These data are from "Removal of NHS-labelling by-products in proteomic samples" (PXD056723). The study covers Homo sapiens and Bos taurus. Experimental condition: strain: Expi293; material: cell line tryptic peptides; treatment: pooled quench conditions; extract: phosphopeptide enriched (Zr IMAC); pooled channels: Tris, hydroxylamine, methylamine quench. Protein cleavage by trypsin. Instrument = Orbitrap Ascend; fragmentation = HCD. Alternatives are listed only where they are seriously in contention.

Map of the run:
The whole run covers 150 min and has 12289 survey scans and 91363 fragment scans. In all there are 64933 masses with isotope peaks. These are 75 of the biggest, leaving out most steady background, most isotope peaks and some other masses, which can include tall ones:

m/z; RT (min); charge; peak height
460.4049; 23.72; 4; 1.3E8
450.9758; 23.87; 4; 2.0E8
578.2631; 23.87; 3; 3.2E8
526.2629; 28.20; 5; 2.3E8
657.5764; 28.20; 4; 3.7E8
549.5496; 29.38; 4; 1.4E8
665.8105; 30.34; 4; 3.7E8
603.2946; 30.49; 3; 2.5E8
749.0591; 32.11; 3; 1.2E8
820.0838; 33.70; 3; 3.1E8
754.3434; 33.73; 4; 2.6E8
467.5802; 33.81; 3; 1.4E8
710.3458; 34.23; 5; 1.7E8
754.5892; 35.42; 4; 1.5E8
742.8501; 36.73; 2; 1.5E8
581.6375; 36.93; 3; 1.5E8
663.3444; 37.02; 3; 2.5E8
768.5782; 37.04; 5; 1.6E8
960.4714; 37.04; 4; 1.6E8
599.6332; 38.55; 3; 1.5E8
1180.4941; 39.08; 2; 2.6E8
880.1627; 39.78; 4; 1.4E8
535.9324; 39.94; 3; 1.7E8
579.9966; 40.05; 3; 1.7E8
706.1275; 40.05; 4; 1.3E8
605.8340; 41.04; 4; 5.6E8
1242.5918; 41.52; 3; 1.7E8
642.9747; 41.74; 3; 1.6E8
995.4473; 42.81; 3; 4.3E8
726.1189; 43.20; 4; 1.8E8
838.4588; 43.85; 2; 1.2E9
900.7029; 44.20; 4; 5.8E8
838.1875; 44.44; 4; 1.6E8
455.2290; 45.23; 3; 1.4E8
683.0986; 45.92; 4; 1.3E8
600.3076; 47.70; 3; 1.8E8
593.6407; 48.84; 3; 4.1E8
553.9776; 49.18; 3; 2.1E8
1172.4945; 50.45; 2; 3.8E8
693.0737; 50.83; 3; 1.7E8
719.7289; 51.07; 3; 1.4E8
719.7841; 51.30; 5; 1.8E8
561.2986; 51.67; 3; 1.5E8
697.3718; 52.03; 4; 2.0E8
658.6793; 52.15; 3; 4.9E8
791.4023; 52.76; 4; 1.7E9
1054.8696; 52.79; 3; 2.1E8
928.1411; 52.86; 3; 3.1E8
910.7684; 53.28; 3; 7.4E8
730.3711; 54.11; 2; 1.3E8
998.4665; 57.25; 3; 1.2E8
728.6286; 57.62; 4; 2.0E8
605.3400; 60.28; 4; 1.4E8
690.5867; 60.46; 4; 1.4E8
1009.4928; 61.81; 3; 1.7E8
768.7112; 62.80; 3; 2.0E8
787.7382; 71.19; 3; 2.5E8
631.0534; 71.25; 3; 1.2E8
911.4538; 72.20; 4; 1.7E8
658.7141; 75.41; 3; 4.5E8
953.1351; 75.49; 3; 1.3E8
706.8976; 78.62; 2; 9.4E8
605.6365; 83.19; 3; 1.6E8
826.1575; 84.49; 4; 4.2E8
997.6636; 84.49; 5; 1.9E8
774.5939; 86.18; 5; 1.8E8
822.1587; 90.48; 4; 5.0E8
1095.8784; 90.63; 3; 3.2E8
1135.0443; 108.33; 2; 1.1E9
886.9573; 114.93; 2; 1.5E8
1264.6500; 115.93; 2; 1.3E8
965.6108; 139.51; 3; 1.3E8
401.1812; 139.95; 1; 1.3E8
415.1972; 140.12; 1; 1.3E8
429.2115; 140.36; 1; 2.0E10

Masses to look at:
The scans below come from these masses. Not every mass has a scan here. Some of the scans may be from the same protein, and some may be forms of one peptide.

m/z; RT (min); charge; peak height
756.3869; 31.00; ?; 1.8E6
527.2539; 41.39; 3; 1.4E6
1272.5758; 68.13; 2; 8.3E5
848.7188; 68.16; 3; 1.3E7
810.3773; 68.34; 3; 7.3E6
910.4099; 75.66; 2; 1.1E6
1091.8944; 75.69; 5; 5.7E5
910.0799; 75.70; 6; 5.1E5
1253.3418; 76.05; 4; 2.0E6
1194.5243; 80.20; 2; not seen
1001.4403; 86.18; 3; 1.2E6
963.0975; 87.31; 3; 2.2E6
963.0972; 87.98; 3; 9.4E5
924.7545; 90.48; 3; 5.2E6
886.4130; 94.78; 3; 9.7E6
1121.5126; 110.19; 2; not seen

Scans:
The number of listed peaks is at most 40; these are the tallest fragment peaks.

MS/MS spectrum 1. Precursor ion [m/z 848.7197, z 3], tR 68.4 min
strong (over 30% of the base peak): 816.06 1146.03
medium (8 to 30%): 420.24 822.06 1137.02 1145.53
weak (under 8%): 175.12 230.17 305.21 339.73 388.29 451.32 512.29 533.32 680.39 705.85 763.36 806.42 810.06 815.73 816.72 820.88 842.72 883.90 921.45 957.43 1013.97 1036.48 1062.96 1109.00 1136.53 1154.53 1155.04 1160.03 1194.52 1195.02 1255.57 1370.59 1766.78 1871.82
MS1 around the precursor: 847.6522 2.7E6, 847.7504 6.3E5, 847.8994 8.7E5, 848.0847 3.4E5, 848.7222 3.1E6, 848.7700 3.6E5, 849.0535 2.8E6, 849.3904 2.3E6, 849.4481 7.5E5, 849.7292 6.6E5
Best hit: [TMTpro]-DLFGS[Phospho]DDEEESEEAK[TMTpro]R, probability 99%
Interpreted peaks:
175.12  y1+
339.73  y3++
512.29  y6++
705.85  y9++
763.36  y10++
820.88  y11++
1062.96  y15++
420.24  b1+
533.32  b2+
680.39  b3+
1766.78  y13-H3PO4+
883.90  y13-H3PO4++
957.43  y14-H3PO4++
1013.97  y15-H3PO4++
921.45  b6-H3PO4+
1036.48  b7-H3PO4+
1136.53  b15-H3PO4++
816.06  precursor-H3PO4+++
842.72  precursor-H2O+++
305.21  intact tag
1137.02  b15-H3PO4++ 13C

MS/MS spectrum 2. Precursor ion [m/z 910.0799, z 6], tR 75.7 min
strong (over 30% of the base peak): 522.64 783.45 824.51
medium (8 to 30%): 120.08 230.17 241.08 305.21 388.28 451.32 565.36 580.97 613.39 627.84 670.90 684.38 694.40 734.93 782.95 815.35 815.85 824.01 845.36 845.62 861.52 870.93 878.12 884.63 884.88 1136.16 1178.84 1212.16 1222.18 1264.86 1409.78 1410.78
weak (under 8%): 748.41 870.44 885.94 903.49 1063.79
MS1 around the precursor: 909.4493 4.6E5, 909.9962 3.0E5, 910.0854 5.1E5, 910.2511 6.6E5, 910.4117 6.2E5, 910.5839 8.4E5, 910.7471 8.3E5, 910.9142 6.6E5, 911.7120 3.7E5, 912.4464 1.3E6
Best hit: [TMTpro]-LLRDDEAHLQEDQGEEEC[Carbamidomethyl]FHDC[Carbamidomethyl]S[Phospho]ASFEEEPGADK[TMTpro]VENK[TMTpro], probability 45%; [TMTpro]-LLRDDEAHLQEDQGEEEC[Carbamidomethyl]FHDC[Carbamidomethyl]SAS[Phospho]FEEEPGADK[TMTpro]VENK[TMTpro], probability 45%
Too few site-determining ions to place the modification firmly.
Interpreted peaks under the best match:
451.32  y1+
565.36  y2+
694.40  y3+
613.39  y5++
670.90  y6++
734.93  y8++
783.45  y9++
522.64  y9+++
627.84  b8++
684.38  b9++
748.41  b10++
870.44  b12++
903.49  y11-H2O++
120.08  F immonium
305.21  intact tag

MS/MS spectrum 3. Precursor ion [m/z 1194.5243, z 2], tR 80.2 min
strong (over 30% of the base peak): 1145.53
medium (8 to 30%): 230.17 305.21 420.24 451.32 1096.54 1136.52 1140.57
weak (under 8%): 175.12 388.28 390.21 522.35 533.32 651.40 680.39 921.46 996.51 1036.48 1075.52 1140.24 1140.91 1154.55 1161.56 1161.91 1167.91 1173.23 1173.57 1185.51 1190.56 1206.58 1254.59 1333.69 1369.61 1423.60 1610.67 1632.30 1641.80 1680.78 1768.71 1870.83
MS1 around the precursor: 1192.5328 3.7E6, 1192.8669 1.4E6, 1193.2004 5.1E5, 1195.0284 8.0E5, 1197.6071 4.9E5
Against scan 1, the neutral mass is about 156.10 Da lighter. Shared peaks include that scan's b1+, b2+ and b3+.
Best hit: [TMTpro]-DLFGS[Phospho]DDEEESEEAK[TMTpro], probability 99%
Interpreted peaks:
451.32  y1+
522.35  y2+
651.40  y3+
996.51  y6+
1254.59  y8+
1369.61  y9+
420.24  b1+
533.32  b2+
680.39  b3+
1610.67  y12-H3PO4+
1870.83  y14-H3PO4+
921.46  b6-H3PO4+
1036.48  b7-H3PO4+
1423.60  b10-H3PO4+
1768.71  b13-H3PO4+
1145.53  precursor-H3PO4++
1185.51  precursor-H2O++
305.21  intact tag

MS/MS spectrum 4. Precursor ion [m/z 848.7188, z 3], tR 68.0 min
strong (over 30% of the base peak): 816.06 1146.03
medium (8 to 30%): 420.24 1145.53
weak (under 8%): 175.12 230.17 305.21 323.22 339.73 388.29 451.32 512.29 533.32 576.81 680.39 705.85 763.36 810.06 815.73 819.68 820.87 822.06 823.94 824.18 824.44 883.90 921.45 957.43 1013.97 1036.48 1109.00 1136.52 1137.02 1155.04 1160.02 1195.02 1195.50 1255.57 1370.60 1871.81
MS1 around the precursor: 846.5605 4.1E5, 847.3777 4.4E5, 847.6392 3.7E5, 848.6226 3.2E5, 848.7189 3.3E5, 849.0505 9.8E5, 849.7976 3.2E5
Same precursor as scan 1 and at about the same time. The peaks in common include that scan's b2+, b3+, y1+, y3++, y6++, y9++, y10++ and y11++.
Best hit: [TMTpro]-DLFGS[Phospho]DDEEESEEAK[TMTpro]R, probability 99%
Interpreted peaks:
175.12  y1+
339.73  y3++
512.29  y6++
576.81  y7++
705.85  y9++
763.36  y10++
820.87  y11++
420.24  b1+
533.32  b2+
680.39  b3+
883.90  y13-H3PO4++
957.43  y14-H3PO4++
1013.97  y15-H3PO4++
921.45  b6-H3PO4+
1036.48  b7-H3PO4+
1136.52  b15-H3PO4++
816.06  precursor-H3PO4+++
305.21  intact tag

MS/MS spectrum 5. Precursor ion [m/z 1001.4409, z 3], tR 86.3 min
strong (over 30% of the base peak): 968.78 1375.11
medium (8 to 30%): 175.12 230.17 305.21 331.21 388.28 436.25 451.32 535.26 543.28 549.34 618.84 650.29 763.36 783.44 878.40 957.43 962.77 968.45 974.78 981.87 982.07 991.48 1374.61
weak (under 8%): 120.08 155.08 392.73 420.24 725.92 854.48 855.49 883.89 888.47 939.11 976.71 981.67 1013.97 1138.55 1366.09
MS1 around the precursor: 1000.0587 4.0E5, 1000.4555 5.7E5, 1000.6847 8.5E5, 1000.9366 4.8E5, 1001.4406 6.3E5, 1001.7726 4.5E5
Against scan 1, the neutral mass is about 458.16 Da heavier. Shared peaks include that scan's b1+ and y1+. Moved by the same mass: that scan's b2+ to 991.48 (b6+ here), b3+ to 1138.55 (b7+ here).
Best hit: [TMTpro]-DDDIDLFGSDDEEES[Phospho]EEAK[TMTpro]R, probability 60%; [TMTpro]-DDDIDLFGS[Phospho]DDEEESEEAK[TMTpro]R, probability 30%
Too few site-determining ions to place the modification firmly.
Interpreted peaks under the best match:
175.12  y1+
420.24  b1+
535.26  b2+
650.29  b3+
763.36  b4+
878.40  b5+
991.48  b6+
1138.55  b7+
883.89  y13-H3PO4++
957.43  y14-H3PO4++
1013.97  y15-H3PO4++
968.78  precursor-H3PO4+++
120.08  F immonium
305.21  intact tag

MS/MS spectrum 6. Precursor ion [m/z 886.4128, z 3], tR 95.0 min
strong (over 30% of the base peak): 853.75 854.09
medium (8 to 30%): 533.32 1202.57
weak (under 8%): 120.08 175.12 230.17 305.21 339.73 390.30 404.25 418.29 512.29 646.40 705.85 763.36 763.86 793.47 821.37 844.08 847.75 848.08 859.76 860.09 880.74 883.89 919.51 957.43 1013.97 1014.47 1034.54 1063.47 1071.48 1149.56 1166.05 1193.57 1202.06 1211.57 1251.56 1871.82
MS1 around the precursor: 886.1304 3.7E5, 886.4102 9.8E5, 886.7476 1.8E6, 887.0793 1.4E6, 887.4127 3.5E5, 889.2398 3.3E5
Compared with scan 1, this peptide measures about 113.08 Da heavier. Recurring here: scan 1's y1+, y3++, y6++, y9++ and y10++. Moved by the same mass: scan 1's b1+ to 533.32 (b2+ here), b2+ to 646.40 (b3+ here), b3+ to 793.47 (b4+ here).
Best hit: [TMTpro]-IDLFGS[Phospho]DDEEESEEAK[TMTpro]R, probability 99%
Interpreted peaks:
175.12  y1+
339.73  y3++
404.25  y4++
512.29  y6++
705.85  y9++
763.36  y10++
418.29  b1+
533.32  b2+
646.40  b3+
793.47  b4+
883.89  y13-H3PO4++
957.43  y14-H3PO4++
1013.97  y15-H3PO4++
1071.48  y16-H3PO4++
919.51  b6-H3PO4+
1034.54  b7-H3PO4+
1149.56  b8-H3PO4+
390.30  a1+
853.75  precursor-H3PO4+++
880.74  precursor-NH3+++
120.08  F immonium
305.21  intact tag
763.86  y10++ 13C
854.09  precursor-H3PO4+++ 13C
1014.47  y15-H3PO4++ 13C

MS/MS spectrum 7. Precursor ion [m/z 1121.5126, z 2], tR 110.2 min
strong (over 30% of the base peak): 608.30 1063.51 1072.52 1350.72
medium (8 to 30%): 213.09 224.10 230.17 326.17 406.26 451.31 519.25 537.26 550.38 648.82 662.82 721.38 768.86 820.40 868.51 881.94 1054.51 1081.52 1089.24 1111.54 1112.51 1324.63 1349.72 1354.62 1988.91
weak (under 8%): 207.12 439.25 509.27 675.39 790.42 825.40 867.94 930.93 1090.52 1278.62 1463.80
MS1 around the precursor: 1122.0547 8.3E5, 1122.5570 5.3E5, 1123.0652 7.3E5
Best hit: [TMTpro]-TS[Phospho]SLDNEGPHPDLLSFE, probability 50%; [TMTpro]-TSS[Phospho]LDNEGPHPDLLSFE, probability 45%
Too few site-determining ions to place the modification firmly.
Interpreted peaks under the best match:
820.40  y7+
1054.51  y9+
1111.54  y10+
1354.62  y12+
406.26  b1+
930.93  b14++
675.39  b4-H3PO4+
790.42  b5-H3PO4+
1090.52  b8-H3PO4+
1324.63  b10-H3PO4+
662.82  b10-H3PO4++
768.86  b12-H3PO4++
825.40  b13-H3PO4++
881.94  b14-H3PO4++
1072.52  precursor-H3PO4++
1112.51  precursor-H2O++
213.09  int(PD)
326.17  int(PDL)
439.25  int(PDLL)

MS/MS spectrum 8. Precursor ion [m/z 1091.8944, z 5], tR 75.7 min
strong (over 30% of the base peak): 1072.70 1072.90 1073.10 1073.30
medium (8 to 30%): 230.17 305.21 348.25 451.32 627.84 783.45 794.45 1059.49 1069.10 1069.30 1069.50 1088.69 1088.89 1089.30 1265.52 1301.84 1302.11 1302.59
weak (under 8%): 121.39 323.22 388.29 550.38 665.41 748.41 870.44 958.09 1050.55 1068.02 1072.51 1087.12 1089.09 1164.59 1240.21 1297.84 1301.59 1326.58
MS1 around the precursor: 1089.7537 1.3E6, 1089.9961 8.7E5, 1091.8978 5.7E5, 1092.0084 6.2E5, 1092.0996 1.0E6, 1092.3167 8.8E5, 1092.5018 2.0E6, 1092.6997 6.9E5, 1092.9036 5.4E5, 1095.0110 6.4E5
Best hit: [TMTpro]-LLRDDEAHLQEDQGEEEC[Carbamidomethyl]FHDC[Carbamidomethyl]SAS[Phospho]FEEEPGADK[TMTpro]VENK[TMTpro], probability 35%; [TMTpro]-LLRDDEAHLQEDQGEEEC[Carbamidomethyl]FHDC[Carbamidomethyl]S[Phospho]ASFEEEPGADK[TMTpro]VENK[TMTpro], probability 25%
Too few site-determining ions to place the modification firmly.
Interpreted peaks under the best match:
451.32  y1+
783.45  y9++
1050.55  y13++
627.84  b8++
748.41  b10++
870.44  b12++
305.21  intact tag

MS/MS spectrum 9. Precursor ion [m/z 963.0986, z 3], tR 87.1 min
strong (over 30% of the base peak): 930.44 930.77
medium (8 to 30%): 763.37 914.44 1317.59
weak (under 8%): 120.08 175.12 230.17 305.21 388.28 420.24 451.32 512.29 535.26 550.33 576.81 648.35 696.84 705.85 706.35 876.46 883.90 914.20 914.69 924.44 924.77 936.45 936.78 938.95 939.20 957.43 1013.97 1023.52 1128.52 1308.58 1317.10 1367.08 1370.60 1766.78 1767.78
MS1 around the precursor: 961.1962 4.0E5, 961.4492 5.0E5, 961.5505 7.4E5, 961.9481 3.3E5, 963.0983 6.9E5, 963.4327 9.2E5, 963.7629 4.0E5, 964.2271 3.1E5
Compared with scan 6, the neutral mass is about 230.06 Da heavier. The peaks in common include that scan's y1+, y6++ and y9++. Shifted by that mass: scan 6's b1+ to 648.35 (b3+ here), b2+ to 763.37 (b4+ here), b3+ to 876.46 (b5+ here), b4+ to 1023.52 (b6+ here).
Best hit: [TMTpro]-DDIDLFGS[Phospho]DDEEESEEAK[TMTpro]R, probability 95%
Interpreted peaks:
175.12  y1+
512.29  y6++
576.81  y7++
705.85  y9++
420.24  b1+
535.26  b2+
648.35  b3+
763.37  b4+
876.46  b5+
1023.52  b6+
696.84  y9-H2O++
1766.78  y13-H3PO4+
883.90  y13-H3PO4++
1013.97  y15-H3PO4++
930.44  precursor-H3PO4+++
957.43  precursor-NH3+++
120.08  F immonium
305.21  intact tag
706.35  y9++ 13C
930.77  precursor-H3PO4+++ 13C
1767.78  y13-H3PO4+ 13C

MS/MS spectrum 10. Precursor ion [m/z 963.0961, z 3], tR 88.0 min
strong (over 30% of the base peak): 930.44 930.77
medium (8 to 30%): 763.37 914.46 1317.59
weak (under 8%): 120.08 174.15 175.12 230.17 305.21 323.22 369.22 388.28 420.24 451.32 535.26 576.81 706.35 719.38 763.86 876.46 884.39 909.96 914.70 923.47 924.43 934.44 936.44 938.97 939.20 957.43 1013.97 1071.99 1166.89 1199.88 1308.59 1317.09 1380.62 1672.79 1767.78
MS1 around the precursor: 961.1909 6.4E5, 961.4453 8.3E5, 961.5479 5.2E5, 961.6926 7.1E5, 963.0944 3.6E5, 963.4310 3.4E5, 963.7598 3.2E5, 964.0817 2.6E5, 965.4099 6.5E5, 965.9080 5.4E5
Same precursor as scan 9. Recurring here: that scan's b1+, b2+, b4+, b5+, y1+ and y7++.
Best hit: [TMTpro]-DDIDLFGS[Phospho]DDEEESEEAK[TMTpro]R, probability 65%; [TMTpro]-DDIDLFGSDDEEES[Phospho]EEAK[TMTpro]R, probability 20%
Too few site-determining ions to place the modification firmly.
Interpreted peaks under the best match:
175.12  y1+
576.81  y7++
420.24  b1+
535.26  b2+
763.37  b4+
876.46  b5+
1013.97  y15-H3PO4++
930.44  precursor-H3PO4+++
957.43  precursor-NH3+++
120.08  F immonium
305.21  intact tag
930.77  precursor-H3PO4+++ 13C

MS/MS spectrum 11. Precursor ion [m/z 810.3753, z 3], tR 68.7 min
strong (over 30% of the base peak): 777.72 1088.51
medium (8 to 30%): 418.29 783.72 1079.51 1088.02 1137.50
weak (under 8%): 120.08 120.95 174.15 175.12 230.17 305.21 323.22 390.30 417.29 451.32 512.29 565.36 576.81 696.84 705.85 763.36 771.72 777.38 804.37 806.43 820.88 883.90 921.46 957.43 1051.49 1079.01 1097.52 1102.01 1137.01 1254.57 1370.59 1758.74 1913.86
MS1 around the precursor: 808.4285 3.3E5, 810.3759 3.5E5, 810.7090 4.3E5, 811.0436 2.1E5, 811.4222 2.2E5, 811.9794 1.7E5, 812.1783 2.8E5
Compared with scan 4, the neutral mass is about 115.03 Da lighter. Recurring here: that scan's y1+, y6++, y7++, y9++, y10++ and y11++. Shifted by that mass: scan 4's b2+ to 418.29 (b1+ here), b3+ to 565.36 (b2+ here).
Best hit: [TMTpro]-LFGS[Phospho]DDEEESEEAK[TMTpro]R, probability 99%
Interpreted peaks:
175.12  y1+
512.29  y6++
576.81  y7++
705.85  y9++
763.36  y10++
820.88  y11++
418.29  b1+
565.36  b2+
696.84  y9-H2O++
883.90  y13-H3PO4++
1913.86  y14-H3PO4+
957.43  y14-H3PO4++
806.43  b5-H3PO4+
921.46  b6-H3PO4+
390.30  a1+
777.72  precursor-H3PO4+++
804.37  precursor-H2O+++
120.08  F immonium
305.21  intact tag

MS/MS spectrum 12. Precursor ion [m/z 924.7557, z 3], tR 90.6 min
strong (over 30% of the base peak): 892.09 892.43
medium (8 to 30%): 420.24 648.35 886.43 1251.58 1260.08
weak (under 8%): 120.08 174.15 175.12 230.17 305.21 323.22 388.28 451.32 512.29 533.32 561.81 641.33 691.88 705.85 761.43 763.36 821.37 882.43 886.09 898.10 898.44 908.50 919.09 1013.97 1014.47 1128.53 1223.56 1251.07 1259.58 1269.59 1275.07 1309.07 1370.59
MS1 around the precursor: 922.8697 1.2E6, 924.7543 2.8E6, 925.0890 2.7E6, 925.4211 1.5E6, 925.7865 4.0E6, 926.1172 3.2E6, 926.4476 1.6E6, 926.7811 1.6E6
Compared with scan 6, this peptide measures about 115.03 Da heavier. The peaks in common include that scan's y1+, y6++, y9++ and y10++. Moved by the same mass: that scan's b1+ to 533.32 (b2+ here), b2+ to 648.35 (b3+ here), b3+ to 761.43 (b4+ here), b4+ to 908.50 (b5+ here).
Best hit: [TMTpro]-DIDLFGS[Phospho]DDEEESEEAK[TMTpro]R, probability 99%
Interpreted peaks:
175.12  y1+
512.29  y6++
641.33  y8++
705.85  y9++
763.36  y10++
420.24  b1+
533.32  b2+
648.35  b3+
761.43  b4+
908.50  b5+
1013.97  y15-H3PO4++
892.09  precursor-H3PO4+++
919.09  precursor-NH3+++
120.08  F immonium
305.21  intact tag
892.43  precursor-H3PO4+++ 13C

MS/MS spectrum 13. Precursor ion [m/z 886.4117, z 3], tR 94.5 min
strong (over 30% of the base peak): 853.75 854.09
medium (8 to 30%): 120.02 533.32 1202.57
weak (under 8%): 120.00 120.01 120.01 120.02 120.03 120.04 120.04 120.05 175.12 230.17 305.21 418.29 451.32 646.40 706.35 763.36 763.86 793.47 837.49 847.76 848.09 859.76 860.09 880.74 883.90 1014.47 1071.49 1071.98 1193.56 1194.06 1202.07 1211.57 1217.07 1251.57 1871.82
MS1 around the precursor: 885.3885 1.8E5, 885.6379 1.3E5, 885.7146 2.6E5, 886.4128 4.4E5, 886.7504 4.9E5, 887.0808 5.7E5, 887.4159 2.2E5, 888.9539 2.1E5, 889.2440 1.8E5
Same precursor as scan 6. Shared peaks include that scan's b1+, b2+, b3+, b4+, y1+ and y10++.
Best hit: [TMTpro]-IDLFGS[Phospho]DDEEESEEAK[TMTpro]R, probability 75%; [TMTpro]-IDLFGSDDEEES[Phospho]EEAK[TMTpro]R, probability 10%
Too few site-determining ions to place the modification firmly.
Interpreted peaks under the best match:
175.12  y1+
763.36  y10++
418.29  b1+
533.32  b2+
646.40  b3+
793.47  b4+
883.90  y13-H3PO4++
1071.49  y16-H3PO4++
853.75  precursor-H3PO4+++
880.74  precursor-NH3+++
305.21  intact tag
763.86  y10++ 13C
854.09  precursor-H3PO4+++ 13C
1071.98  y16-H3PO4++ 13C

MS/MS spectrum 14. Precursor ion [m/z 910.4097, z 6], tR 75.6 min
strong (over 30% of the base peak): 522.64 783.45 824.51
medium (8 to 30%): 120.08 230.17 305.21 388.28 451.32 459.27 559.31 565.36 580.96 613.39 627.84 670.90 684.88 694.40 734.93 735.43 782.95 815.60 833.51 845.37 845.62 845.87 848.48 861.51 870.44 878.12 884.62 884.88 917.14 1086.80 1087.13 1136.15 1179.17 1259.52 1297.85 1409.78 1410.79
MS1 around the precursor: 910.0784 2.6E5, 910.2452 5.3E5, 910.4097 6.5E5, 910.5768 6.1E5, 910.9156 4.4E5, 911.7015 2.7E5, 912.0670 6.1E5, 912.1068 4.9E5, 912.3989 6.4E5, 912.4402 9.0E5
Best hit: [TMTpro]-LLRDDEAHLQEDQGEEEC[Carbamidomethyl]FHDC[Carbamidomethyl]S[Phospho]ASFEEEPGADK[TMTpro]VENK[TMTpro] via the M+2 peak, probability 40%; [TMTpro]-LLRDDEAHLQEDQGEEEC[Carbamidomethyl]FHDC[Carbamidomethyl]SAS[Phospho]FEEEPGADK[TMTpro]VENK[TMTpro] via the M+2 peak, probability 40%; [TMTpro]-LLRDDEAHLQEDQ[Deamidated]GEEEC[Carbamidomethyl]FHDC[Carbamidomethyl]S[Phospho]ASFEEEPGADK[TMTpro]VENK[TMTpro] via the M+1 peak, probability 5%
Interpreted peaks under the best match:
451.32  y1+
565.36  y2+
694.40  y3+
613.39  y5++
670.90  y6++
734.93  y8++
783.45  y9++
522.64  y9+++
459.27  b5++
559.31  b7++
627.84  b8++
870.44  b12++
120.08  F immonium
305.21  intact tag
735.43  y8++ 13C

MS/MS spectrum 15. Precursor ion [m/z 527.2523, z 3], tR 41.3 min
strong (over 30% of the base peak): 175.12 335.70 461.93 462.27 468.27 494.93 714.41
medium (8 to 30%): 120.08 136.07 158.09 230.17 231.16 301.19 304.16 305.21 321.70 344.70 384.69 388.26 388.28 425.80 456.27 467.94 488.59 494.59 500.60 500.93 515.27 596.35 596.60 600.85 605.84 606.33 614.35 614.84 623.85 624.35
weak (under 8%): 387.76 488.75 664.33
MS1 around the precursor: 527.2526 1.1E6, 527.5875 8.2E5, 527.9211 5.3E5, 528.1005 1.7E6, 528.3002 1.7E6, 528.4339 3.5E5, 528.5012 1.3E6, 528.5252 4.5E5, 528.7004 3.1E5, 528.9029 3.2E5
Best hit: [TMTpro]-RAS[Phospho]S[Phospho]PSLIER, probability 98%
Interpreted peaks:
175.12  y1+
304.16  y2+
714.41  y6+
231.16  b1++
158.09  y1-NH3+
301.19  b3-H3PO4++
384.69  b4-H3PO4++
494.59  precursor-H3PO4+++
305.21  intact tag
494.93  precursor-H3PO4+++ 13C

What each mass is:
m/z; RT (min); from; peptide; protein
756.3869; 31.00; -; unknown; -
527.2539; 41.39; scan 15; [TMTpro]-RAS[Phospho]S[Phospho]PSLIER; C1orf226
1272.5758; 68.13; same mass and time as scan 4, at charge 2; [TMTpro]-DLFGS[Phospho]DDEEESEEAK[TMTpro]R; EEF1B2 (or a close relative)
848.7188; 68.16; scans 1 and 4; [TMTpro]-DLFGS[Phospho]DDEEESEEAK[TMTpro]R; EEF1B2 (or a close relative)
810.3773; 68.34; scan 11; [TMTpro]-LFGS[Phospho]DDEEESEEAK[TMTpro]R; EEF1B2 (or a close relative)
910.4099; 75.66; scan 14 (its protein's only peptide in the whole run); [TMTpro]-LLRDDEAHLQEDQGEEEC[Carbamidomethyl]FHDC[Carbamidomethyl]S[Phospho]ASFEEEPGADK[TMTpro]VENK[TMTpro] via the M+2 peak (modification uncertain); TTC1 (rests on one peptide)
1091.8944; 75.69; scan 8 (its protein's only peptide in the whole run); [TMTpro]-LLRDDEAHLQEDQGEEEC[Carbamidomethyl]FHDC[Carbamidomethyl]SAS[Phospho]FEEEPGADK[TMTpro]VENK[TMTpro] (only a guess); TTC1, if the peptide is right (rests on one peptide)
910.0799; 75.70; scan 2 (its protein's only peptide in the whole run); [TMTpro]-LLRDDEAHLQEDQGEEEC[Carbamidomethyl]FHDC[Carbamidomethyl]S[Phospho]ASFEEEPGADK[TMTpro]VENK[TMTpro] (site uncertain); TTC1 (rests on one peptide)
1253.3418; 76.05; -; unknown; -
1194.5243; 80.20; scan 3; [TMTpro]-DLFGS[Phospho]DDEEESEEAK[TMTpro]; EEF1B2 (or a close relative)
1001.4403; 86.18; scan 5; [TMTpro]-DDDIDLFGSDDEEES[Phospho]EEAK[TMTpro]R (site uncertain); EEF1B2 (or a close relative)
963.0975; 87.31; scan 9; [TMTpro]-DDIDLFGS[Phospho]DDEEESEEAK[TMTpro]R; EEF1B2 (or a close relative)
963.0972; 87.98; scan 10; [TMTpro]-DDIDLFGS[Phospho]DDEEESEEAK[TMTpro]R (site uncertain); EEF1B2 (or a close relative)
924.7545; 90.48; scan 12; [TMTpro]-DIDLFGS[Phospho]DDEEESEEAK[TMTpro]R; EEF1B2 (or a close relative)
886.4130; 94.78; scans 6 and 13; [TMTpro]-IDLFGS[Phospho]DDEEESEEAK[TMTpro]R; EEF1B2 (or a close relative)
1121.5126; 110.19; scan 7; [TMTpro]-TS[Phospho]SLDNEGPHPDLLSFE (site uncertain); C1orf226

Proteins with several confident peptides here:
- Scans 1, 3, 4, 5, 6, 9, 10, 11, 12 and 13: 7 peptides of Elongation factor 1-beta (EEF1B2, P24534). These scans cover residues 98-117 of its 225 residues. Each could also come from a close relative.
- Scans 7 and 15: 2 peptides of Uncharacterized protein C1orf226 (C1orf226, A1L170). These scans cover residues 220-229 and 256-272 of its 272 residues.